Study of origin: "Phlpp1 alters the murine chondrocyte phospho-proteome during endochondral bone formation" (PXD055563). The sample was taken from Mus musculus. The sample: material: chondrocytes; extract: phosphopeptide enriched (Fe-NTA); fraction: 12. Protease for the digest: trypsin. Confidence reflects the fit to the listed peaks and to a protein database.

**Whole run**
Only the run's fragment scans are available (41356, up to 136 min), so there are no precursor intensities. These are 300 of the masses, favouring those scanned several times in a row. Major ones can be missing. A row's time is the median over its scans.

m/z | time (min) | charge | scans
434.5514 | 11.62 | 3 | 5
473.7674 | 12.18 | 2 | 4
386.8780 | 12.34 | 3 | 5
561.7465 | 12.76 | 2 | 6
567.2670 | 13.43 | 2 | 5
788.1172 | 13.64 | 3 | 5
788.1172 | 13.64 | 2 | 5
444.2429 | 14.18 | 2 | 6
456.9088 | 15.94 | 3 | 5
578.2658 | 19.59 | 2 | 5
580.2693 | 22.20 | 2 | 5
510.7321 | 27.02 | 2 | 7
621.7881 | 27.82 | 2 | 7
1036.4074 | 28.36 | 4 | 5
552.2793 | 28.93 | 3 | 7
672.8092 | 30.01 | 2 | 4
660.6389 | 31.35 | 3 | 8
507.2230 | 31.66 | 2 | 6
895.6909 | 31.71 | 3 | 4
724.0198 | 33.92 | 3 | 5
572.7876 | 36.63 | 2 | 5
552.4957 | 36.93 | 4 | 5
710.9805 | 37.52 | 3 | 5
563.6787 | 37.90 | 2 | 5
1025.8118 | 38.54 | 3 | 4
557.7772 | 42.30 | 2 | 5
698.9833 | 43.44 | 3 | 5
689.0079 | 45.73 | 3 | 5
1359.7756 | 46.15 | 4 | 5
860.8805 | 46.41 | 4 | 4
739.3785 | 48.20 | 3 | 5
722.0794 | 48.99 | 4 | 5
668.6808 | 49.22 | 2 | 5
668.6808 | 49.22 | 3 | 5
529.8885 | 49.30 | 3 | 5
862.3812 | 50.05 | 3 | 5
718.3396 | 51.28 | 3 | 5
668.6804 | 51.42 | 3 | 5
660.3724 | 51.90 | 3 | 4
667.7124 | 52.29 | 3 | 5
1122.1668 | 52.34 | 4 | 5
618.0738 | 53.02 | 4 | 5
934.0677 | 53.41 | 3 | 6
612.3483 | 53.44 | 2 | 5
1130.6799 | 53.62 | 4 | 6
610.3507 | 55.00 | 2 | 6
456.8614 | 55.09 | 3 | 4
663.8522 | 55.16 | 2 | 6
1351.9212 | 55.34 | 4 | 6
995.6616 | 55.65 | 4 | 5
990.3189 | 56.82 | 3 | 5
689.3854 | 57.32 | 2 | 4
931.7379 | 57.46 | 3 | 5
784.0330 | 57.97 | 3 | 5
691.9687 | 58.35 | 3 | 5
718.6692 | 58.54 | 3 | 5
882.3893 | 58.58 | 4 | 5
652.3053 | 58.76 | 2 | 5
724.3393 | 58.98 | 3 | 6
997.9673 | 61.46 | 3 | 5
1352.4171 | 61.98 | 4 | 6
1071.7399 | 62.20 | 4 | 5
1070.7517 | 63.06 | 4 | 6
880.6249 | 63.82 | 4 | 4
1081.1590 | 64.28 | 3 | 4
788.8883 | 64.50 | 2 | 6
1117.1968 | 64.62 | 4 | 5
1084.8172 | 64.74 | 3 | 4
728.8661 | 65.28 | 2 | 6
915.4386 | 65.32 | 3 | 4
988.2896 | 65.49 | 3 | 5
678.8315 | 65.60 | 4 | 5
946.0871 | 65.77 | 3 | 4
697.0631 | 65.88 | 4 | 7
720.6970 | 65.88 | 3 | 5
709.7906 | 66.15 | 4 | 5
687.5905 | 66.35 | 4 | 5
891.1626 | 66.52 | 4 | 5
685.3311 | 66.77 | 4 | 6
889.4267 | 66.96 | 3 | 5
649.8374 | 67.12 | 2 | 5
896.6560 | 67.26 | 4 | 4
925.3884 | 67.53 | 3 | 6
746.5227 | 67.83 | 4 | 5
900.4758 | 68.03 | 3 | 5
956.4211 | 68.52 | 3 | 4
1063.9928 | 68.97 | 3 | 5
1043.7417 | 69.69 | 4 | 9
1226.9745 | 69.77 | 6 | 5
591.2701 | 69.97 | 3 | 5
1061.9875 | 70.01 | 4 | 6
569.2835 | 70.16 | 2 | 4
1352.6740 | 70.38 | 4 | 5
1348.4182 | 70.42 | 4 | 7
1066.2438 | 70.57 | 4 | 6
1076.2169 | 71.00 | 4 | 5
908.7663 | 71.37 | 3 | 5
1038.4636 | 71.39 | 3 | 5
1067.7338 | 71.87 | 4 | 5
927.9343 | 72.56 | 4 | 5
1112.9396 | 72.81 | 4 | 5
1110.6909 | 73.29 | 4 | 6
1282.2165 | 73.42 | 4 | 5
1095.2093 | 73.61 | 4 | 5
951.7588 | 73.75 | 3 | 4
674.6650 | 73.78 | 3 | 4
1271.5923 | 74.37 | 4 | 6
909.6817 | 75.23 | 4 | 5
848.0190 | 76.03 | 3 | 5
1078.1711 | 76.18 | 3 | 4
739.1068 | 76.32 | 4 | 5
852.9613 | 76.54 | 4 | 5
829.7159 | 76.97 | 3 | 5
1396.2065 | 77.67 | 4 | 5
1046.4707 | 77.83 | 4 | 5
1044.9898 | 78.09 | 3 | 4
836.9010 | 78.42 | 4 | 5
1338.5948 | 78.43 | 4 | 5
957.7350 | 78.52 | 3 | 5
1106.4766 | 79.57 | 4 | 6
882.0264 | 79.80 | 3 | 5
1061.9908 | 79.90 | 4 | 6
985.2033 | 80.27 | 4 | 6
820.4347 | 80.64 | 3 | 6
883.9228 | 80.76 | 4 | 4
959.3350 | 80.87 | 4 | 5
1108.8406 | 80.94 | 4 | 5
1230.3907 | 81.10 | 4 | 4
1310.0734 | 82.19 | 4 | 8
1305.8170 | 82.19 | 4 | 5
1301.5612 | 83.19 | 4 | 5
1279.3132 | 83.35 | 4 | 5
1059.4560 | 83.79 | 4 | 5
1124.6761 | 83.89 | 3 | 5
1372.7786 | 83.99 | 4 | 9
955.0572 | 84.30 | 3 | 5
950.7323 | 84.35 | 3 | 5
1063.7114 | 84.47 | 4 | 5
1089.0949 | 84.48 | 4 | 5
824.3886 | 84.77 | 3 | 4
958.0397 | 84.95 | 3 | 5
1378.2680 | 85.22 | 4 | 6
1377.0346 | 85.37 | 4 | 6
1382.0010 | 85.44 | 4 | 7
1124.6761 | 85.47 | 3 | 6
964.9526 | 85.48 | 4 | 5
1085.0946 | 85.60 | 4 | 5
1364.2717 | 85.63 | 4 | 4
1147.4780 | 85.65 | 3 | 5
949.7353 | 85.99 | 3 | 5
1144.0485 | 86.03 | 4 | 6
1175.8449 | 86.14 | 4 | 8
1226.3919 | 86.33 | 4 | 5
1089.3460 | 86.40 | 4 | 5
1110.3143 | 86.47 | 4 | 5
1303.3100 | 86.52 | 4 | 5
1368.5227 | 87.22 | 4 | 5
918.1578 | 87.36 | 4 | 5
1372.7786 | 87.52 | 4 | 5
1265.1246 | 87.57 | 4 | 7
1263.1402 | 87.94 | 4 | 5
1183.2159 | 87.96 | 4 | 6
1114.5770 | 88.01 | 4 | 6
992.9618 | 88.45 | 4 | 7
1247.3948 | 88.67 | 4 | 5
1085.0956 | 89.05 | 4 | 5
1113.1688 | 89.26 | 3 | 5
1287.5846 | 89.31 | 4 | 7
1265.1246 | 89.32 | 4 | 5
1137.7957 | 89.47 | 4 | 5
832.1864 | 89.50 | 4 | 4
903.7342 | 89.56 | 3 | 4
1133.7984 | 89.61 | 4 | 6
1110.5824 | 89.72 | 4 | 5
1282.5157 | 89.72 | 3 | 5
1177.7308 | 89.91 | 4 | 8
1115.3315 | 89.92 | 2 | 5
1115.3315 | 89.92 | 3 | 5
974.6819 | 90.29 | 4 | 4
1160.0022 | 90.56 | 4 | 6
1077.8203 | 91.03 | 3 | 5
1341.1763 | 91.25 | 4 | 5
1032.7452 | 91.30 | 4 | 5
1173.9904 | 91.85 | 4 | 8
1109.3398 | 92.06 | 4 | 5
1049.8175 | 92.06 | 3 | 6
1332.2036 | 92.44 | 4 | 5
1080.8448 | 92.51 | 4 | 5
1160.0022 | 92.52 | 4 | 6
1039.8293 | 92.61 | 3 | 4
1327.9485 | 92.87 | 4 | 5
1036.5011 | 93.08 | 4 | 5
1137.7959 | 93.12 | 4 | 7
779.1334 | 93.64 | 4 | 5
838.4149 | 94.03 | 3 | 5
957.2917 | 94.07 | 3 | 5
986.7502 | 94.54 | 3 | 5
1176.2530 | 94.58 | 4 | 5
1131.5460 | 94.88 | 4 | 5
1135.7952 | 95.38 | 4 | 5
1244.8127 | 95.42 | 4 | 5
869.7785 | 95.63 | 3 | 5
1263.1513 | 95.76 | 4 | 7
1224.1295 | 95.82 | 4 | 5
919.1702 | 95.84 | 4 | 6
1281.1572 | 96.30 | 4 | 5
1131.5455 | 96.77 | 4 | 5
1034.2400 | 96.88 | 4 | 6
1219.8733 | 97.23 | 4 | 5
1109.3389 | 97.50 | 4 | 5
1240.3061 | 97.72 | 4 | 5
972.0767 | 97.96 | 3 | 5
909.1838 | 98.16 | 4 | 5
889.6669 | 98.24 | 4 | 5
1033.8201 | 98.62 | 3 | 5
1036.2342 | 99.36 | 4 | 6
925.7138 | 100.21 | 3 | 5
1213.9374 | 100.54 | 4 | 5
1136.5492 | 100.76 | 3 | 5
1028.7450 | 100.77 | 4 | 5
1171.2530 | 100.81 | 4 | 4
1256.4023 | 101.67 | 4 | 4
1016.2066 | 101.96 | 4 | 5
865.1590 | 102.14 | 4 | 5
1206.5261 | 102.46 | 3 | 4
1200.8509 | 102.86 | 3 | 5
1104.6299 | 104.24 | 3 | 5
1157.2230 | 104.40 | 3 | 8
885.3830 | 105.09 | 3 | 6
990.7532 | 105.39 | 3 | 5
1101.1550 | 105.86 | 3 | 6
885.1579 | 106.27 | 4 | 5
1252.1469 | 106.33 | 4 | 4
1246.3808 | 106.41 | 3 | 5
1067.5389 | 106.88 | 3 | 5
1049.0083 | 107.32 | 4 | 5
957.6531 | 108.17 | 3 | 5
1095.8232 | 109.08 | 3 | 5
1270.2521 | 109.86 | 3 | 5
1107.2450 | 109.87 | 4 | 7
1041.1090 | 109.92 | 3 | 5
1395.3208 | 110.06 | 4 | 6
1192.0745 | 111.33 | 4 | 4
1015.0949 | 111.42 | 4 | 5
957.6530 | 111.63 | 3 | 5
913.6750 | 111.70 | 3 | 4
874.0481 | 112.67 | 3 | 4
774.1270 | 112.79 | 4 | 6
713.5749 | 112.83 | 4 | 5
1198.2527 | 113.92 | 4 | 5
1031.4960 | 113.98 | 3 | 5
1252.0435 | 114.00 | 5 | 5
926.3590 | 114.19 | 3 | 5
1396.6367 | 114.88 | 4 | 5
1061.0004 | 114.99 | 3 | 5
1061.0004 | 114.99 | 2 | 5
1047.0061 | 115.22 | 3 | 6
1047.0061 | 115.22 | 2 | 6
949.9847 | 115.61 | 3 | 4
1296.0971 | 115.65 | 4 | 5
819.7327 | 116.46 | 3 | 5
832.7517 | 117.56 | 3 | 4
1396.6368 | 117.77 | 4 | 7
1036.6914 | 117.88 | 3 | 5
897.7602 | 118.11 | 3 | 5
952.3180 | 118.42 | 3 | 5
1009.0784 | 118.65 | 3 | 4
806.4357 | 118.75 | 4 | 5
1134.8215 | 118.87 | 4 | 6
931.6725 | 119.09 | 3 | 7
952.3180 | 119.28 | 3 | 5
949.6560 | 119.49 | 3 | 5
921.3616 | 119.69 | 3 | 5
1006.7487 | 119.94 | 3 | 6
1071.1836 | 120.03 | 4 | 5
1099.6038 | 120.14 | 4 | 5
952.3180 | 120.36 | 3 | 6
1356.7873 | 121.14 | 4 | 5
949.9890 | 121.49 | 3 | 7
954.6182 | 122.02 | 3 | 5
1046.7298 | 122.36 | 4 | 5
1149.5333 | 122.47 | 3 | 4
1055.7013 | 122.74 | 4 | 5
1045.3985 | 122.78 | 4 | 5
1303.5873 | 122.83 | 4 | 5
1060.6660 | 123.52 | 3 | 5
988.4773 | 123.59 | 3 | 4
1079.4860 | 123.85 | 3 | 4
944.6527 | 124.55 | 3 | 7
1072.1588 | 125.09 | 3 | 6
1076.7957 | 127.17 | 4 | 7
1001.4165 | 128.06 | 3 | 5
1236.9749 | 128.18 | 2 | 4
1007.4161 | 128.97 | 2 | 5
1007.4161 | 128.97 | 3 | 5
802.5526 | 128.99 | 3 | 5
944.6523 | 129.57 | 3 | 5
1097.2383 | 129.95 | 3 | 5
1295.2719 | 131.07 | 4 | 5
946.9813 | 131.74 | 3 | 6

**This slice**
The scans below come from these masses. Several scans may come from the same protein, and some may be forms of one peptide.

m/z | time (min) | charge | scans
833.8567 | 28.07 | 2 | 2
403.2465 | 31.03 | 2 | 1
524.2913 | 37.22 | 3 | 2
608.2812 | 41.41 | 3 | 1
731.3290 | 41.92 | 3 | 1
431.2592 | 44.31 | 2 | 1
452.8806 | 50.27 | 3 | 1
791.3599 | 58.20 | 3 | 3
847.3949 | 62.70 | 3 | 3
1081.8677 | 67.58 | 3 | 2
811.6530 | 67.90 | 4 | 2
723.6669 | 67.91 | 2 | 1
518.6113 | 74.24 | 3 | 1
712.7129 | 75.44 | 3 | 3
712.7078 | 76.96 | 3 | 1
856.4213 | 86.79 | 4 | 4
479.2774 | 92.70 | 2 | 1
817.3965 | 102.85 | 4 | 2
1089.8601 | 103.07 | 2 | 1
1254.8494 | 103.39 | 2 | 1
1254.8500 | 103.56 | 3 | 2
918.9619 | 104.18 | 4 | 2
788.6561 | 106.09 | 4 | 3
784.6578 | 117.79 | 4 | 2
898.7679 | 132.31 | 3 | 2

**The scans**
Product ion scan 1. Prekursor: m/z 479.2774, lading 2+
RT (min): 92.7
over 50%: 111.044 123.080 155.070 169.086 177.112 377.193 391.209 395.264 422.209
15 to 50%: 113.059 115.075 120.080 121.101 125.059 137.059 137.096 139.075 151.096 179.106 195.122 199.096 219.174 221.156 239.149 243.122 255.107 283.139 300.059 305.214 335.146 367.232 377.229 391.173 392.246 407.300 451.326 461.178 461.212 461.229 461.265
Proposed sequence: none found

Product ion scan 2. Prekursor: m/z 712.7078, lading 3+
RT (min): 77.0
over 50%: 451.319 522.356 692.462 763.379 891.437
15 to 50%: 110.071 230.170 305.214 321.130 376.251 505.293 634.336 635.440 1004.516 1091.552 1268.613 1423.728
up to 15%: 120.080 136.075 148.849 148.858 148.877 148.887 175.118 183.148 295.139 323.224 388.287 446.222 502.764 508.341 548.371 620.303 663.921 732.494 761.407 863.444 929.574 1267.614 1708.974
Proposed sequence: (tmtpro)-AEEEQLSSS(ph)VGLAK(tmtpro) - low, 55%; alternatively (tmtpro)-AEEEQLSS(ph)SVGLAK(tmtpro) - low, 40%
Protein: Rho GTPase-activating protein 29 (Arhgap29, Q8CGF1)
Ions assigned, assuming the first:
ion	m/z
whole tag	305.214
b1	376.251
y1	451.319
b2	505.293
y2	522.356
b3	634.336
y3	635.440
y4	692.462
b4	763.379
a5	863.444
b5	891.437
b6	1004.516
b7	1091.552

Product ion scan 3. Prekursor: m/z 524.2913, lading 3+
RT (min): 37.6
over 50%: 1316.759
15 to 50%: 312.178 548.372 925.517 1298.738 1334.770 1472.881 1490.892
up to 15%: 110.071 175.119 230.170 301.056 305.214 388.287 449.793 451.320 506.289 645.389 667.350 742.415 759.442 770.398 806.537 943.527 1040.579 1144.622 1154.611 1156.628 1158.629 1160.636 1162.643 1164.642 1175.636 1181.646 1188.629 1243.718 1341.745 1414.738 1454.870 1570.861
Proposed sequence: (tmtpro)-NSPRPS(ph)PK(tmtpro) - very high, 99%
Protein: SLAIN motif-containing protein 2 (Slain2, Q8CI08)
Ions assigned:
ion	m/z
whole tag	305.214
y1	451.320
b2	506.289
y2	548.372
b4-NH3	742.415
b4	759.442
b6-H3PO4	925.517
parent	1570.861

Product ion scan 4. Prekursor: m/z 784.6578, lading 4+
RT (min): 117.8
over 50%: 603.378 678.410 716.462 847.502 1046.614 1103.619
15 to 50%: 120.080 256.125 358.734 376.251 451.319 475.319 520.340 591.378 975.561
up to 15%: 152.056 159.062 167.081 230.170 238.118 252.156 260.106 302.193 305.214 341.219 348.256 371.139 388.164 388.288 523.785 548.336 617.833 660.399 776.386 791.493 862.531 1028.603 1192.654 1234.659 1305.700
Proposed sequence: (tmtpro)-AVQLMQQMANSN(deam)GSILPSALSAS(ph)K(tmtpro) - moderate, 80%; alternatively (tmtpro)-AVQLMQQMAN(deam)SNGSILPSALSAS(ph)K(tmtpro) - very low, 5%
Protein: BAR/IMD domain-containing adapter protein 2 (Baiap2, Q8BKX1)
Ions assigned, assuming the first:
ion	m/z
internal MQ	260.106
whole tag	305.214
internal VQL	341.219
a1	348.256
b1	376.251
internal MQQ	388.164
y1	451.319
b2	475.319
y2-H3PO4	520.340
y3-H3PO4	591.378
b3	603.378
y4-H3PO4	678.410
b4	716.462
y4	776.386
y5-H3PO4	791.493
b5	847.502
y6-H3PO4	862.531
b6	975.561
y8-H3PO4	1046.614
b7	1103.619
b8	1234.659
b9	1305.700

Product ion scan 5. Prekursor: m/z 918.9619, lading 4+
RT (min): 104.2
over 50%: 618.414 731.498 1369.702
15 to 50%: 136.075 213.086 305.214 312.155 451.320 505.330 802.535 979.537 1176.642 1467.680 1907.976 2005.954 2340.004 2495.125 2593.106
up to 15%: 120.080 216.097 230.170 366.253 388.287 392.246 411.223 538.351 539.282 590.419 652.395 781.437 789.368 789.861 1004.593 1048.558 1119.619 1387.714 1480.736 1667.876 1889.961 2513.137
Proposed sequence: (tmtpro)-SLLLADSN(deam)GYTNLPDVVQPSHS(ph)PTENSK(tmtpro) - high, 90%
Protein: Misshapen-like kinase 1 (Mink1, Q9JM52)
Ions assigned:
ion	m/z
Imm-Y	136.075
internal PD	213.086
internal TN	216.097
whole tag	305.214
internal PDV	312.155
b1	392.246
internal PDVV	411.223
y1	451.320
b2	505.330
y2	538.351
internal PDVVQ	539.282
a3	590.419
b3	618.414
y3	652.395
b4	731.498
y4	781.437
y11-H2O(2+)	789.368
y11-NH3(2+)	789.861
b5	802.535
y6	979.537
b7	1004.593
y7-H3PO4	1048.558
b8	1119.619
b9	1176.642
y10-H3PO4	1369.702
y10	1467.680
b13	1667.876
y15-H3PO4	1907.976
y15	2005.954

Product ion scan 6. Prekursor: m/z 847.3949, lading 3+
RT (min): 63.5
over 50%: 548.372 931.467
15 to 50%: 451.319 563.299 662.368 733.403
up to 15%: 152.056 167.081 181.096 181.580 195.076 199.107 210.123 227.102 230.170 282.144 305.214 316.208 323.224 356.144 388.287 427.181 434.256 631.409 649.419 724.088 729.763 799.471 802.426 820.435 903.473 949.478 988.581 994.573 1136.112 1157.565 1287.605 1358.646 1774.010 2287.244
Proposed sequence: (tmtpro)-EEVASEPEEAAS(ph)PTT(ph)PK(tmtpro) - moderate, 75%; alternatively (tmtpro)-EEVASEPEEAAS(ph)PT(ph)TPK(tmtpro) - very low, 15%; alternatively (tmtpro)-EEVASEPEEAASPT(ph)T(ph)PK(tmtpro) - very low, 10%
Protein: Nucleolar protein 56 (Nop56, Q9D6Z1)
Ions assigned, assuming the first:
ion	m/z
internal PT-H2O	181.096
internal PT	199.107
internal EP	227.102
whole tag	305.214
y3-H3PO4(2+)	316.208
internal EPE	356.144
internal PEEA	427.181
b1	434.256
y1	451.319
y2	548.372
b2	563.299
y3-H3PO4	631.409
b3	662.368
b4	733.403
b5-H2O	802.426
b5	820.435
b6-H2O	931.467
b6	949.478
b8-H2O	1157.565

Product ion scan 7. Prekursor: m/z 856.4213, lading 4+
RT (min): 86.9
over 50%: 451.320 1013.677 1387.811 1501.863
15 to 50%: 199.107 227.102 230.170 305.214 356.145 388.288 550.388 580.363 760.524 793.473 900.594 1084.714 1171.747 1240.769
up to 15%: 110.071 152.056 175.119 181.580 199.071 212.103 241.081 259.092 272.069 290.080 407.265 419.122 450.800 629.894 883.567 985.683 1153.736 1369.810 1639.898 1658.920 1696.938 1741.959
Proposed sequence: (tmtpro)-RLAALALASSENSST(ph)PEEC(cam)EEVNEK(tmtpro) - low, 45%; alternatively (tmtpro)-RLAALALASSENSS(ph)TPEEC(cam)EEVNEK(tmtpro) - very low, 25%; alternatively (tmtpro)-RLAALALASSENS(ph)STPEEC(cam)EEVNEK(tmtpro) - very low, 15%
Protein: Nucleolar protein 56 (Nop56, Q9D6Z1)
Ions assigned, assuming the first:
ion	m/z
internal PE-CO	199.107
internal PE	227.102
internal EE-H2O	241.081
internal EE	259.092
internal EC(cam)-H2O	272.069
internal EC(cam)	290.080
whole tag	305.214
internal PEE	356.145
internal EEC(cam)	419.122
b6(2+)	450.800
y1	451.320
y2	580.363
b10(2+)	629.894
y4	793.473
b6-NH3	883.567
b6	900.594
a7	985.683
b7	1013.677
b8	1084.714
b9-H2O	1153.736
b9	1171.747
b10-H2O	1240.769
b11-H2O	1369.810
b11	1387.811
b12	1501.863

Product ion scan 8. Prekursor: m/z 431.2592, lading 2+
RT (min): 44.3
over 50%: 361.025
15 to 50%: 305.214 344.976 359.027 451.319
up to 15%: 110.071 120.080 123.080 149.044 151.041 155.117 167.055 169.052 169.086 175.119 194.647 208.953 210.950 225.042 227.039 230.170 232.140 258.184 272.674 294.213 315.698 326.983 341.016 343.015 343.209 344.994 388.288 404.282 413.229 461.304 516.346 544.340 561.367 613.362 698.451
Proposed sequence: none found

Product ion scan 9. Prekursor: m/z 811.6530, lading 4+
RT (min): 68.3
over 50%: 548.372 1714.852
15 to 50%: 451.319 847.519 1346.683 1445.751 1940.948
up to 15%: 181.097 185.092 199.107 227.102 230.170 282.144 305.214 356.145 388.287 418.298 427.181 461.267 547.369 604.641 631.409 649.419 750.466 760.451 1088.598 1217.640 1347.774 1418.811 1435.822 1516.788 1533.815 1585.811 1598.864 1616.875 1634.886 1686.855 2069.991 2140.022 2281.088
Proposed sequence: (tmtpro)-SS(ph)PK(tmtpro)EEVAS(ph)EPEEAASPTTPK(tmtpro) - moderate, 65%; alternatively (tmtpro)-SS(ph)PK(tmtpro)EEVASEPEEAAS(ph)PTTPK(tmtpro) - very low, 25%; alternatively (tmtpro)-S(ph)SPK(tmtpro)EEVAS(ph)EPEEAASPTTPK(tmtpro) - very low, 10%
Protein: Nucleolar protein 56 (Nop56, Q9D6Z1)
Ions assigned, assuming the first:
ion	m/z
internal PT-H2O	181.097
internal SP	185.092
internal PT	199.107
internal EP	227.102
whole tag	305.214
internal EPE	356.145
internal PEEA	427.181
y1	451.319
b2-H3PO4	461.267
y2	548.372
y3-H2O	631.409
y3	649.419
y4	750.466
y5	847.519
b4	1088.598
b5	1217.640
b6	1346.683
b7-H3PO4	1347.774
b8-H3PO4	1418.811
b7	1445.751
b8	1516.788
b9-H3PO4	1585.811
b10-H3PO4	1714.852
b12-H3PO4	1940.948
b13-H3PO4	2069.991

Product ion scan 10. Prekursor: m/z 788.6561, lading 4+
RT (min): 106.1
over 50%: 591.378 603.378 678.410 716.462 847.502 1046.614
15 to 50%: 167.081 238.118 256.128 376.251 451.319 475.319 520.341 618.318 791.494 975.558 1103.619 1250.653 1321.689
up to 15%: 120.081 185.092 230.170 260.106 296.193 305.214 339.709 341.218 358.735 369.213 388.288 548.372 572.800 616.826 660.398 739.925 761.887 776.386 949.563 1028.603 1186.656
Proposed sequence: (tmtpro)-AVQLMQQM(ox)ANSN(deam)GSILPSALSAS(ph)K(tmtpro) - high, 85%
Protein: BAR/IMD domain-containing adapter protein 2 (Baiap2, Q8BKX1)
Ions assigned:
ion	m/z
internal PS-H2O	167.081
internal PS	185.092
internal PSA-H2O	238.118
internal PSA	256.128
internal MQ	260.106
y3-H3PO4(2+)	296.193
whole tag	305.214
y4-H3PO4(2+)	339.709
internal VQL	341.218
internal LPSA	369.213
b1	376.251
y1	451.319
b2	475.319
y2-H3PO4	520.341
y8(2+)	572.800
y3-H3PO4	591.378
b3	603.378
y2	618.318
y4-H3PO4	678.410
b4	716.462
y4	776.386
y5-H3PO4	791.494
b5	847.502
y7-H3PO4	949.563
b6	975.558
y8-H3PO4	1046.614
b7	1103.619
b8-CH4SO	1186.656
b8	1250.653
b9	1321.689

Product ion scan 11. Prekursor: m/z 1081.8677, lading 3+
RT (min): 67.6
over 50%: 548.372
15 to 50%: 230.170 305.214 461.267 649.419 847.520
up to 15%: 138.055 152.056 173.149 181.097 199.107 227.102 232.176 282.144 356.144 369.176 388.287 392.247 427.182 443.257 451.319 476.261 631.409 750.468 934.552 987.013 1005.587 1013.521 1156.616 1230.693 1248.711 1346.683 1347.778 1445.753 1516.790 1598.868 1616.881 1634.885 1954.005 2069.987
Proposed sequence: (tmtpro)-SS(ph)PK(tmtpro)EEVAS(ph)EPEEAASPTTPK(tmtpro) - high, 95%
Protein: Nucleolar protein 56 (Nop56, Q9D6Z1)
Ions assigned:
ion	m/z
internal PT-H2O	181.097
internal PT	199.107
internal EP	227.102
whole tag	305.214
internal EPE	356.144
b1	392.247
internal PEEA	427.182
y1	451.319
b2-H3PO4	461.267
y2	548.372
y3-H2O	631.409
y3	649.419
y4	750.468
y5	847.520
y6	934.552
y7	1005.587
b6-H3PO4	1248.711
b6	1346.683
b7-H3PO4	1347.778
b7	1445.753
b8	1516.790
b13-H3PO4	2069.987

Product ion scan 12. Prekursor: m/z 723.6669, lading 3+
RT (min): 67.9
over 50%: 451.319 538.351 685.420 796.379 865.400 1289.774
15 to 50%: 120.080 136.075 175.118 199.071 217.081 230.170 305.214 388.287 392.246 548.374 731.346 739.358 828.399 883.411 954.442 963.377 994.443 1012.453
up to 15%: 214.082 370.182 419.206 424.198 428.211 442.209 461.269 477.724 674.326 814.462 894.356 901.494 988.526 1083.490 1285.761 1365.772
Proposed sequence: (tmtpro)-SYS(ph)DGSEASSEFSK(tmtpro) - high, 95%
Protein: Oxysterol-binding protein-related protein 3 (Osbpl3, Q9DBS9)
Ions assigned:
ion	m/z
Imm-F	120.080
Imm-Y	136.075
internal SE-H2O	199.071
internal SE	217.081
whole tag	305.214
b1	392.246
y1	451.319
y2	538.351
y3	685.420
b4-H3PO4	739.358
b5-H3PO4	796.379
y4	814.462
b6-H3PO4	883.411
b5	894.356
y5	901.494
b6-H2O	963.377
y6	988.526
b7-H3PO4	1012.453
b8-H3PO4	1083.490

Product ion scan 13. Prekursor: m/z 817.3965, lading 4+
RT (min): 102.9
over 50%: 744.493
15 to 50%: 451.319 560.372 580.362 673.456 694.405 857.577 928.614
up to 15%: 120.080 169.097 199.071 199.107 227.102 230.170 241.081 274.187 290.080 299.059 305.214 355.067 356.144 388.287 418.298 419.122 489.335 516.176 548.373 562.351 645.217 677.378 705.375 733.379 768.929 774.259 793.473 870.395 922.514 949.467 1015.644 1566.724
Proposed sequence: (tmtpro)-LAALALASSENSST(ph)PEEC(cam)EEVNEK(tmtpro) - very low, 35%; alternatively (tmtpro)-LAALALASS(ph)ENSSTPEEC(cam)EEVNEK(tmtpro) - very low, 25%; alternatively (tmtpro)-LAALALASSENS(ph)STPEEC(cam)EEVNEK(tmtpro) - very low, 20%; alternatively (tmtpro)-LAALALASSENSS(ph)TPEEC(cam)EEVNEK(tmtpro) - very low, 15%
Protein: Nucleolar protein 56 (Nop56, Q9D6Z1)
Ions assigned, assuming the first:
ion	m/z
internal PE-CO	199.107
internal PE	227.102
internal EC(cam)	290.080
whole tag	305.214
internal PEE	356.144
b1	418.298
internal EEC(cam)	419.122
y1	451.319
b2	489.335
internal PEEC(cam)	516.176
b3	560.372
y2-H2O	562.351
y2	580.362
internal PEEC(cam)E	645.217
b4	673.456
y3-NH3	677.378
y3	694.405
b5	744.493
internal PEEC(cam)EE	774.259
y4	793.473
b6	857.577
y5	922.514
b7	928.614
b8	1015.644
y10	1566.724

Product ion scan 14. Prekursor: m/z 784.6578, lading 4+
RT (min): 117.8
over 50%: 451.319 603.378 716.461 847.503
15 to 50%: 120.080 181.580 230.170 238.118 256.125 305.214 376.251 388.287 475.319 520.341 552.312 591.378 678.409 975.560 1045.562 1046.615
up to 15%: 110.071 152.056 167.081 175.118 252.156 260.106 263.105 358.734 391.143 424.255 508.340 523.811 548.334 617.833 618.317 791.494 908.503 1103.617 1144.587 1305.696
Against scan 10, this peptide measures about 15.99 Da lighter. The peaks in common include that scan's b2, b3, b4, b5, b6, b7, y1 and y2. Moved by the same mass: scan 10's b9 to 1305.696.
Proposed sequence: (tmtpro)-AVQLMQQMANSN(deam)GSILPSALSAS(ph)K(tmtpro) - moderate, 80%; alternatively (tmtpro)-AVQLMQQMAN(deam)SNGSILPSALSAS(ph)K(tmtpro) - very low, 10%
Protein: BAR/IMD domain-containing adapter protein 2 (Baiap2, Q8BKX1)
Ions assigned, assuming the first:
ion	m/z
internal MQ	260.106
whole tag	305.214
b1	376.251
y1	451.319
b2	475.319
y2-H3PO4	520.341
y8-H3PO4(2+)	523.811
y3-H3PO4	591.378
b3	603.378
y2	618.317
y4-H3PO4	678.409
b4	716.461
y5-H3PO4	791.494
b5	847.503
b6	975.560
y8-H3PO4	1046.615
b7	1103.617
y8	1144.587
b9	1305.696

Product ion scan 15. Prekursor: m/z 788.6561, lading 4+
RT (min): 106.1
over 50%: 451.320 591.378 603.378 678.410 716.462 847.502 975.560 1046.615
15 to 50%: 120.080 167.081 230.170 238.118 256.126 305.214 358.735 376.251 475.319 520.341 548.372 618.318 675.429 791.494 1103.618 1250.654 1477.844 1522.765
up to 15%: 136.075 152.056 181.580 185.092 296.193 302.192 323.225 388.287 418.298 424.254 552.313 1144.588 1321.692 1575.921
The same precursor as scan 10 and at about the same time. Recurring here: scan 10's b4, b5, b6, b7, b8, b9, y1 and y2.
Proposed sequence: (tmtpro)-AVQLMQQM(ox)ANSN(deam)GSILPSALSAS(ph)K(tmtpro) - high, 85%; alternatively (tmtpro)-AVQLMQQM(ox)AN(deam)SNGSILPSALSAS(ph)K(tmtpro) - very low, 5%
Protein: BAR/IMD domain-containing adapter protein 2 (Baiap2, Q8BKX1)
Ions assigned, assuming the first:
ion	m/z
internal PS-H2O	167.081
internal PS	185.092
internal PSA-H2O	238.118
internal PSA	256.126
y3-H3PO4(2+)	296.193
whole tag	305.214
b1	376.251
y1	451.320
b2	475.319
y2-H3PO4	520.341
y3-H3PO4	591.378
b3	603.378
y2	618.318
y4-H3PO4	678.410
b4	716.462
y5-H3PO4	791.494
b5	847.502
b6	975.560
y8-H3PO4	1046.615
b7	1103.618
y8	1144.588
b8	1250.654
b9	1321.692
b11	1522.765

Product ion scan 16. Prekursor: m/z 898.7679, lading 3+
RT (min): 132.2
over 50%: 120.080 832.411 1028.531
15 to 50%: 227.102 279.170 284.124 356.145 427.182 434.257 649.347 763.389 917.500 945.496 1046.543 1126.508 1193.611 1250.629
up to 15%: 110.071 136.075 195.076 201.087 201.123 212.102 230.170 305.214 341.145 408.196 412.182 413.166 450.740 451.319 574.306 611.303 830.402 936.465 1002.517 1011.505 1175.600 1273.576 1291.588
Proposed sequence: (tmtpro)-ETNNS(ph)LTFGPEEALAEQTVFL - high, 90%
Protein: T-lymphocyte activation antigen CD80 (Cd80, Q00609)
Ions assigned:
ion	m/z
Imm-F	120.080
internal EA	201.087
internal TV	201.123
internal PE	227.102
y2	279.170
internal GPE	284.124
whole tag	305.214
internal PEE	356.145
internal GPEE	413.166
internal PEEA	427.182
b1	434.257
internal PEEALA	611.303
b3	649.347
b4	763.389
b5-H3PO4	832.411
b6-H3PO4	945.496
b7-H3PO4	1046.543
b7-H2O	1126.508
b8-H3PO4	1193.611
b9-H3PO4	1250.629
b8-H2O	1273.576
b8	1291.588

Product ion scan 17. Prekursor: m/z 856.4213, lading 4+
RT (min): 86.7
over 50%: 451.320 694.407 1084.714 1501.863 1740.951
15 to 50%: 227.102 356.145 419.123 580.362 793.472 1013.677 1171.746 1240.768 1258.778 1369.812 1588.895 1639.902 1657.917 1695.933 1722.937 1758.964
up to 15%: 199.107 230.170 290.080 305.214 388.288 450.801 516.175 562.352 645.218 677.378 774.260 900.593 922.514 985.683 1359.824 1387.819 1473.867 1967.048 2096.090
Proposed sequence: (tmtpro)-RLAALALASSENSS(ph)TPEEC(cam)EEVNEK(tmtpro) - low, 50%; alternatively (tmtpro)-RLAALALASSENSST(ph)PEEC(cam)EEVNEK(tmtpro) - low, 45%; alternatively (tmtpro)-RLAALALASSENS(ph)STPEEC(cam)EEVNEK(tmtpro) - very low, 5%
Protein: Nucleolar protein 56 (Nop56, Q9D6Z1)
Ions assigned, assuming the first:
ion	m/z
internal TP	199.107
internal PE	227.102
internal EC(cam)	290.080
whole tag	305.214
internal PEE	356.145
internal EEC(cam)	419.123
b6(2+)	450.801
y1	451.320
internal PEEC(cam)	516.175
y2-H2O	562.352
y2	580.362
internal PEEC(cam)E	645.218
y3-NH3	677.378
y3	694.407
internal PEEC(cam)EE	774.260
y4	793.472
b6	900.593
y5	922.514
a7	985.683
b7	1013.677
b8	1084.714
b9	1171.746
b10-H2O	1240.768
b10	1258.778
a11	1359.824
b11-H2O	1369.812
b11	1387.819
a12	1473.867
b12	1501.863
b13	1588.895
b14-H3PO4	1657.917
b15-H3PO4	1758.964

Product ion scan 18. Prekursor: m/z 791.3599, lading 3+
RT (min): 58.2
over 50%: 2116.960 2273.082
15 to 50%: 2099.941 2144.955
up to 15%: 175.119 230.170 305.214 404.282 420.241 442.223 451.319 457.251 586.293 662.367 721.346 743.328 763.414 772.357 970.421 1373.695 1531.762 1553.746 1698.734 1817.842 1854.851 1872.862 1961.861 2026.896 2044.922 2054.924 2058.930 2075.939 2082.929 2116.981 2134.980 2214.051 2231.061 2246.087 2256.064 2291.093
Proposed sequence: (tmtpro)-DS(ph)DAEGRRLSGELIS(ph)M(ox)R - very low, 30%; alternatively (tmtpro)-DSDAEGRRLS(ph)GELIS(ph)M(ox)R - very low, 20%; alternatively (tmtpro)-DS(ph)DAEGRRLS(ph)GELISM(ox)R - very low, 10%
Protein: MNTK1 (Kcnk12, Q76M80), if the peptide is right
Ions assigned, assuming the first:
ion	m/z
y1	175.119
whole tag	305.214
b1	420.241
y8-H2O	970.421
b10-H3PO4	1373.695
y16-H3PO4	1854.851
b16-H3PO4	2099.941

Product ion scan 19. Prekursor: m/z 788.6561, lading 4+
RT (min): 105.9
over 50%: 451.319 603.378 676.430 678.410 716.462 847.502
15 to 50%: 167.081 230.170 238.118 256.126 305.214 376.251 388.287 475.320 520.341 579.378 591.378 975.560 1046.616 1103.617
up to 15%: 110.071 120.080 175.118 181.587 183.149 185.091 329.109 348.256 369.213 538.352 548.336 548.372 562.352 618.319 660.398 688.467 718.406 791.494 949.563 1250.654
Proposed sequence: (tmtpro)-AVQLMQQM(ox)ANSNGSILPSALSAS(ph)K(tmtpro) with an M+1 precursor - high, 90%
Protein: BAR/IMD domain-containing adapter protein 2 (Baiap2, Q8BKX1)
Ions assigned:
ion	m/z
internal PS-H2O	167.081
internal PS	185.091
internal PSA-H2O	238.118
internal PSA	256.126
whole tag	305.214
a1	348.256
internal LPSA	369.213
b1	376.251
y1	451.319
b2	475.320
y2-H3PO4	520.341
y3-H3PO4	591.378
b3	603.378
y2	618.319
y4-H3PO4	678.410
a4	688.467
b4	716.462
y5-H3PO4	791.494
b5	847.502
y7-H3PO4	949.563
b6	975.560
y8-H3PO4	1046.616
b7	1103.617
b8	1250.654

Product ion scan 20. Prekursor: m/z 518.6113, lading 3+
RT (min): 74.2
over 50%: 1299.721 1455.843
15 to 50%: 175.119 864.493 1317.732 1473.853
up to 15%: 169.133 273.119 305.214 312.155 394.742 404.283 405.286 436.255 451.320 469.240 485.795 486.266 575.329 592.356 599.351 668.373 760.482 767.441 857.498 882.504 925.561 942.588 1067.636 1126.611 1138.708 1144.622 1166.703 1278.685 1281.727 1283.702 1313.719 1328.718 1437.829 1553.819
Proposed sequence: (tmtpro)-MRPVS(ph)LPVDR - very high, 99%
Protein: Rho GTPase-activating protein 29 (Arhgap29, Q8CGF1)
Ions assigned:
ion	m/z
y1	175.119
y2-NH3	273.119
whole tag	305.214
internal PVD	312.155
b4(2+)	394.742
b1	436.255
y4-NH3	469.240
b6-H3PO4(2+)	485.795
y4	486.266
b2-NH3	575.329
b2	592.356
y5	599.351
y6-H3PO4	668.373
y7-H3PO4	767.441
b5-H3PO4	857.498
y8-H3PO4	864.493
b7-H3PO4	1067.636
b8-H3PO4	1166.703
b9-H3PO4	1281.727
parent	1553.819

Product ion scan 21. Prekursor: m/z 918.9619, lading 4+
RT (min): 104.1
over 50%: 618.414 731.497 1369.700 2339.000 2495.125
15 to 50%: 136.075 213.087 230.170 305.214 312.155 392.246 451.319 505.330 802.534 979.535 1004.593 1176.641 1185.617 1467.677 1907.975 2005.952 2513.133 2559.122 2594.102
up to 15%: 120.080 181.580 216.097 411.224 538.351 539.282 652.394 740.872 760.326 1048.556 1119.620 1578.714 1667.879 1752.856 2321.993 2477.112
The same precursor as scan 5 and at about the same time. Recurring here: that scan's b9, b13, y1, y2, y3, y6, y10 and y15.
Proposed sequence: (tmtpro)-SLLLADSN(deam)GYTNLPDVVQPSHS(ph)PTENSK(tmtpro) - high, 90%
Protein: Misshapen-like kinase 1 (Mink1, Q9JM52)
Ions assigned:
ion	m/z
Imm-Y	136.075
internal PD	213.087
internal TN	216.097
whole tag	305.214
internal PDV	312.155
b1	392.246
internal PDVV	411.224
y1	451.319
b2	505.330
y2	538.351
internal PDVVQ	539.282
b3	618.414
y3	652.394
b4	731.497
b5	802.534
y6	979.535
b7	1004.593
y7-H3PO4	1048.556
b8	1119.620
b9	1176.641
y8-H3PO4	1185.617
y10-H3PO4	1369.700
y10	1467.677
y11-NH3	1578.714
b13	1667.879
y15-H3PO4	1907.975
y15	2005.952

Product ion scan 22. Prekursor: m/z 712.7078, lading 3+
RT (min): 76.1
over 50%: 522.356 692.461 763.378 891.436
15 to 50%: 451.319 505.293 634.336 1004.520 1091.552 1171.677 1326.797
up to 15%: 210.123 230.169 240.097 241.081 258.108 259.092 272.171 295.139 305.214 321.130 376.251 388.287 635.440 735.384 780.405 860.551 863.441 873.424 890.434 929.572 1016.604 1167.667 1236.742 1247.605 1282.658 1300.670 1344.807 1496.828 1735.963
Proposed sequence: (tmtpro)-AEEEQLSSS(ph)VGLAK(tmtpro) - low, 60%; alternatively (tmtpro)-AEEEQLSS(ph)SVGLAK(tmtpro) - low, 40%
Protein: Rho GTPase-activating protein 29 (Arhgap29, Q8CGF1)
Ions assigned, assuming the first:
ion	m/z
internal EQ-H2O	240.097
internal EE-H2O	241.081
internal EQ	258.108
internal EE	259.092
whole tag	305.214
b1	376.251
y1	451.319
b2	505.293
y2	522.356
b3	634.336
y3	635.440
y4	692.461
a4	735.384
b4	763.378
y6-H3PO4	860.551
a5	863.441
b5-H2O	873.424
b5	891.436
b6	1004.520
b7	1091.552
b9-H3PO4	1247.605

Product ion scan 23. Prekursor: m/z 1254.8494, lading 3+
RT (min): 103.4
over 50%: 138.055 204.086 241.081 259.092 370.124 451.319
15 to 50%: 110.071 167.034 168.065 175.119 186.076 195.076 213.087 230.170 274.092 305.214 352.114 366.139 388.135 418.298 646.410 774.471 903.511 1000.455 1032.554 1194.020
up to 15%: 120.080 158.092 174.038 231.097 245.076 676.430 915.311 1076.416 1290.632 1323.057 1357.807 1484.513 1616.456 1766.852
Proposed sequence: (tmtpro)-LLDQEEEEES(ph)ESHASEEEEEEEEEEELL with an M+1 precursor - very low, 35%; alternatively (tmtpro)-LLDQEEEEESESHAS(ph)EEEEEEEEEEELL with an M+1 precursor - very low, 30%; alternatively (tmtpro)-LLDQEEEEESES(ph)HASEEEEEEEEEEELL with an M+1 precursor - very low, 25%
Protein: Transcription termination factor 4, mitochondrial (Mterf4, Q8BVN4)
Ions assigned, assuming the first:
ion	m/z
Imm-H	110.071
whole tag	305.214
internal EEE-H2O	370.124
internal EEE	388.135
b1	418.298
b3	646.410
b4	774.471
b5	903.511
b15-H3PO4(2+)	1000.455
b6	1032.554
b18-H3PO4(2+)	1194.020
b8	1290.632
b20-H3PO4(2+)	1323.057

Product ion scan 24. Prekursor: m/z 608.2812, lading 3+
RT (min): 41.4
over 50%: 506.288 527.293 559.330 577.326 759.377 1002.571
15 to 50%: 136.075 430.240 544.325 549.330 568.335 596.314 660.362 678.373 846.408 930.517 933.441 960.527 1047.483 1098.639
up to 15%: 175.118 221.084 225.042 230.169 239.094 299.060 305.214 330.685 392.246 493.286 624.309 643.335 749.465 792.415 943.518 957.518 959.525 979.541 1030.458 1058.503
Proposed sequence: (tmtpro)-SNATNSSYS(ph)PPTGR - very high, 99%
Protein: Rho guanine nucleotide exchange factor TIAM1 (Tiam1, Q60610)
Ions assigned:
ion	m/z
Imm-Y	136.075
y1	175.118
whole tag	305.214
b1	392.246
y4	430.240
b2	506.288
y5	527.293
a3	549.330
b3	577.326
y6-H3PO4	596.314
b4-H2O	660.362
b4	678.373
y7-H3PO4	759.377
b5	792.415
y8-H3PO4	846.408
y9-H3PO4	933.441
y10-H3PO4	1047.483

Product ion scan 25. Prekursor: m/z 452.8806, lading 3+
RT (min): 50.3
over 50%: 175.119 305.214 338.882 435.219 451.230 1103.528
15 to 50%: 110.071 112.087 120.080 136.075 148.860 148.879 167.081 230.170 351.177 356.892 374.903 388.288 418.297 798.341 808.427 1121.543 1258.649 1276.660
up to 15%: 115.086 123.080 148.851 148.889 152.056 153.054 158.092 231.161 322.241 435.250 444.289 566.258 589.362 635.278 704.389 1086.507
Proposed sequence: (tmtpro)-RYS(ph)DFER - very high, 99%
Protein: Sorting nexin-20 (Snx20, Q9D2Y5) (or a close relative)
Ions assigned:
ion	m/z
Imm-R-NH3	112.087
Imm-F	120.080
Imm-Y	136.075
y1-NH3	158.092
y1	175.119
b1(2+)	231.161
whole tag	305.214
y3	451.230
y4	566.258
y5-H3PO4	635.278
y6-H3PO4	798.341
b4-H3PO4	808.427

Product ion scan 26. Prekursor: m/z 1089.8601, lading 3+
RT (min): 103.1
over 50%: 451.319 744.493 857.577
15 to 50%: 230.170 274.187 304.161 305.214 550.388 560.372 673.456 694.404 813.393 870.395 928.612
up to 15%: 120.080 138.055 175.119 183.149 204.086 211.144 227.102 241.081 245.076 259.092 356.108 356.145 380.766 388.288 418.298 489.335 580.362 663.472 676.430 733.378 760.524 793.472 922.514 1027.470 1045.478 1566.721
Proposed sequence: (tmtpro)-LAALALAS(ph)SENSSTPEEC(cam)EEVNEK(tmtpro) with an M+1 precursor - very low, 25%; alternatively (tmtpro)-LAALALASSENSST(ph)PEEC(cam)EEVNEK(tmtpro) with an M+1 precursor - very low, 25%; alternatively (tmtpro)-LAALALASS(ph)ENSSTPEEC(cam)EEVNEK(tmtpro) with an M+1 precursor - very low, 25%; alternatively (tmtpro)-LAALALASSENS(ph)STPEEC(cam)EEVNEK(tmtpro) with an M+1 precursor - very low, 15%
Protein: Nucleolar protein 56 (Nop56, Q9D6Z1)
Ions assigned, assuming the first:
ion	m/z
internal PE	227.102
internal EE-H2O	241.081
internal EE	259.092
whole tag	305.214
internal PEE	356.145
b1	418.298
y1	451.319
b2	489.335
b3	560.372
y2	580.362
b4	673.456
y3	694.404
b5	744.493
y4	793.472
b6	857.577
y5	922.514
b7	928.612
y10	1566.721

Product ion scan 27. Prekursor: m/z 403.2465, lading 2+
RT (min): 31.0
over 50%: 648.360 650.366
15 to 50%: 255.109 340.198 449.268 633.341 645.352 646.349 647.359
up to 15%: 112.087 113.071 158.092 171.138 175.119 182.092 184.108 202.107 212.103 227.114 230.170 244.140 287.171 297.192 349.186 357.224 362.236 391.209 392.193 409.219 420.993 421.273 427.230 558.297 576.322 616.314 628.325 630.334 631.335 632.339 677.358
Proposed sequence: no peptide assigned

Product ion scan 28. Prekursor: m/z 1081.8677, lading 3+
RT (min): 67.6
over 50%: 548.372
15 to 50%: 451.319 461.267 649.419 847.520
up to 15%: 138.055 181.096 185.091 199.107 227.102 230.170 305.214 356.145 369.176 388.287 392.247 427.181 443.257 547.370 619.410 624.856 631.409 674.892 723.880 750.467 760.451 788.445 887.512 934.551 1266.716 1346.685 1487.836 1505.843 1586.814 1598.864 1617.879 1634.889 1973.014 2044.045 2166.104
The same precursor as scan 11 and at about the same time. A modification may sit on another residue here, which would move the fragments between the two sites. Recurring here: scan 11's b1, b6, y1, y2, y3, y4 and y5.
Proposed sequence: (tmtpro)-SS(ph)PK(tmtpro)EEVASEPEEAAS(ph)PTTPK(tmtpro) - high, 90%
Protein: Nucleolar protein 56 (Nop56, Q9D6Z1)
Ions assigned:
ion	m/z
internal PT-H2O	181.096
internal PT	199.107
internal EP	227.102
whole tag	305.214
internal EPE	356.145
b1	392.247
internal PEEA	427.181
y1	451.319
b2-H3PO4	461.267
y2	548.372
b6-H3PO4(2+)	624.856
y3-H2O	631.409
y3	649.419
y4	750.467
internal PK(tmtpro)EE	788.445
y5	847.520
internal PK(tmtpro)EEV	887.512
b6	1346.685
b9-H3PO4	1505.843
b10-H3PO4	1634.889

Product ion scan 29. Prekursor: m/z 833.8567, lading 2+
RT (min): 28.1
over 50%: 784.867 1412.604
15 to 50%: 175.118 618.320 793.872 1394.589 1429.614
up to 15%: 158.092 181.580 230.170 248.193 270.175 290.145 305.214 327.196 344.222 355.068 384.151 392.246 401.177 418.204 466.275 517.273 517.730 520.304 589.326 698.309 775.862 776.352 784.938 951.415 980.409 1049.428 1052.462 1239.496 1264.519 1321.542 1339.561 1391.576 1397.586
Proposed sequence: (tmtpro)-SQS(ph)C(cam)SDTVQDR - very high, 98%
Protein: E3 ubiquitin-protein ligase RNF169 (Rnf169, E9Q7F2)
Ions assigned:
ion	m/z
y1-NH3	158.092
y1	175.118
y2	290.145
whole tag	305.214
b1	392.246
y3-NH3	401.177
y3	418.204
y4	517.273
b2	520.304
b3-H3PO4	589.326
y5	618.320
parent-H3PO4(2+)	784.867
b6-H3PO4	951.415
y8	980.409
y9-H3PO4	1049.428
b7-H3PO4	1052.462

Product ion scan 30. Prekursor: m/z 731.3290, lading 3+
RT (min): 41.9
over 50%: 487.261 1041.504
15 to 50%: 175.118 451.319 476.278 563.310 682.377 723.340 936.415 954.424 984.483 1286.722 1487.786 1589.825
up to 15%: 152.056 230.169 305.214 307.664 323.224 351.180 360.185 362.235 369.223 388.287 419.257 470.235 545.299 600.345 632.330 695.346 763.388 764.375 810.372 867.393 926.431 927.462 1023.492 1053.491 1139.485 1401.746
Proposed sequence: (tmtpro)-GGGSC(cam)SGSVGGGGSGS(ph)LPSQR - low, 60%; alternatively (tmtpro)-GGGSC(cam)SGSVGGGGS(ph)GSLPSQR - low, 40%
Protein: Protein CASC3 (Casc3, Q8K3W3)
Ions assigned, assuming the first:
ion	m/z
y1	175.118
whole tag	305.214
b1	362.235
b2	419.257
y4-NH3	470.235
b3	476.278
y4	487.261
b4-H2O	545.299
b4	563.310
y5	600.345
a5	695.346
b5	723.340
b6	810.372
b7	867.393
a8	926.431
y10-H3PO4	927.462
b8-H2O	936.415
b8	954.424
y11-H3PO4	984.483
y12-H3PO4	1041.504
b9	1053.491
y12	1139.485

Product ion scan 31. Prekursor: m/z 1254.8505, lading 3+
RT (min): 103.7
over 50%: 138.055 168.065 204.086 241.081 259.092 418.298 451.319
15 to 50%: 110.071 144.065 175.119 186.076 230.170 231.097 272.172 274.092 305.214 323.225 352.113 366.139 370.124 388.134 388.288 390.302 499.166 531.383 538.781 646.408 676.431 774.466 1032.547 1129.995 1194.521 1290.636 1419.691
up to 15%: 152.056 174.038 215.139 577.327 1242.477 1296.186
Proposed sequence: (tmtpro)-LLDQEEEEESESHAS(ph)EEEEEEEEEEELL with an M+1 precursor - very low, 35%; alternatively (tmtpro)-LLDQEEEEESES(ph)HASEEEEEEEEEEELL with an M+1 precursor - very low, 30%; alternatively (tmtpro)-LLDQEEEEES(ph)ESHASEEEEEEEEEEELL with an M+1 precursor - very low, 20%
Protein: Transcription termination factor 4, mitochondrial (Mterf4, Q8BVN4)
Ions assigned, assuming the first:
ion	m/z
Imm-H	110.071
whole tag	305.214
a1	390.302
b1	418.298
b2	531.383
b3	646.408
b4	774.466
b6	1032.547
b8	1290.636
b9	1419.691

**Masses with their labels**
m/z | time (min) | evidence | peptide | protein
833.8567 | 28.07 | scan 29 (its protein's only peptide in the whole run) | (tmtpro)-SQS(ph)C(cam)SDTVQDR | Rnf169 (rests on one peptide)
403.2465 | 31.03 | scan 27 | unknown | -
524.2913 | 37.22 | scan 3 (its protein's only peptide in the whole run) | (tmtpro)-NSPRPS(ph)PK(tmtpro) | Slain2 (rests on one peptide)
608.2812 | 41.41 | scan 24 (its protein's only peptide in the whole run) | (tmtpro)-SNATNSSYS(ph)PPTGR | Tiam1 (rests on one peptide)
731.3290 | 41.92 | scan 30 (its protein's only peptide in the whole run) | (tmtpro)-GGGSC(cam)SGSVGGGGSGS(ph)LPSQR (site uncertain) | Casc3 (rests on one peptide)
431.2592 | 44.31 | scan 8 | unknown | -
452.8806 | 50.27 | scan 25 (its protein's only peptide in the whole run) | (tmtpro)-RYS(ph)DFER | Snx20 (or a close relative) (rests on one peptide)
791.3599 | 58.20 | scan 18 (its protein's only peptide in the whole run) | (tmtpro)-DS(ph)DAEGRRLSGELIS(ph)M(ox)R (only a guess) | Kcnk12, if the peptide is right (rests on one peptide)
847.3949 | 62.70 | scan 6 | (tmtpro)-EEVASEPEEAAS(ph)PTT(ph)PK(tmtpro) (site uncertain) | Nop56
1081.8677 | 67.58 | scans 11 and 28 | (tmtpro)-SS(ph)PK(tmtpro)EEVAS(ph)EPEEAASPTTPK(tmtpro) | Nop56
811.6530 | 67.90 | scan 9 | (tmtpro)-SS(ph)PK(tmtpro)EEVAS(ph)EPEEAASPTTPK(tmtpro) (site uncertain) | Nop56
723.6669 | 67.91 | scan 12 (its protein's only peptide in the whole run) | (tmtpro)-SYS(ph)DGSEASSEFSK(tmtpro) | Osbpl3 (rests on one peptide)
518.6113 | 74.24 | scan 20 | (tmtpro)-MRPVS(ph)LPVDR | Arhgap29
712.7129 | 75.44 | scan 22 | (tmtpro)-AEEEQLSSS(ph)VGLAK(tmtpro) (site uncertain) | Arhgap29
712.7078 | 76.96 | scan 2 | (tmtpro)-AEEEQLSSS(ph)VGLAK(tmtpro) (site uncertain) | Arhgap29
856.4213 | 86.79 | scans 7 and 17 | (tmtpro)-RLAALALASSENSS(ph)TPEEC(cam)EEVNEK(tmtpro) (site uncertain) | Nop56
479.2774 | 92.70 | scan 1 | unknown | -
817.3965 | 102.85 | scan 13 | (tmtpro)-LAALALASSENSST(ph)PEEC(cam)EEVNEK(tmtpro) (site uncertain) | Nop56
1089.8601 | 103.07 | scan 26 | (tmtpro)-LAALALAS(ph)SENSSTPEEC(cam)EEVNEK(tmtpro) with an M+1 precursor (site uncertain) | Nop56
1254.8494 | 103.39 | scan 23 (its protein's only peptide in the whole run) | (tmtpro)-LLDQEEEEES(ph)ESHASEEEEEEEEEEELL with an M+1 precursor (site uncertain) | Mterf4 (rests on one peptide)
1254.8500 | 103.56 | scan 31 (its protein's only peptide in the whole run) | (tmtpro)-LLDQEEEEESESHAS(ph)EEEEEEEEEEELL with an M+1 precursor (site uncertain) | Mterf4 (rests on one peptide)
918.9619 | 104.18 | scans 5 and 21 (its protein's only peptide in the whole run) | (tmtpro)-SLLLADSN(deam)GYTNLPDVVQPSHS(ph)PTENSK(tmtpro) | Mink1 (rests on one peptide)
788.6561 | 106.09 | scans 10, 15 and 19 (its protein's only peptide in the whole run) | (tmtpro)-AVQLMQQM(ox)ANSNGSILPSALSAS(ph)K(tmtpro) with an M+1 precursor | Baiap2 (rests on one peptide)
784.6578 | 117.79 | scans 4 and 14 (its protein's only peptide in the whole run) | (tmtpro)-AVQLMQQMANSN(deam)GSILPSALSAS(ph)K(tmtpro) (uncertain) | Baiap2 (rests on one peptide)
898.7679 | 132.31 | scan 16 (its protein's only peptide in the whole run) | (tmtpro)-ETNNS(ph)LTFGPEEALAEQTVFL | Cd80 (rests on one peptide)

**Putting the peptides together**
- Scans 2, 20 and 22: 2 peptides of Rho GTPase-activating protein 29 (Arhgap29, Q8CGF1). These scans cover residues 349-362 and 1024-1033 of its 1266 residues.
- Scans 6, 7, 9, 11, 13, 17, 26 and 28: 4 peptides of Nucleolar protein 56 (Nop56, Q9D6Z1). These scans cover residues 453-477 and 528-548 of its 580 residues.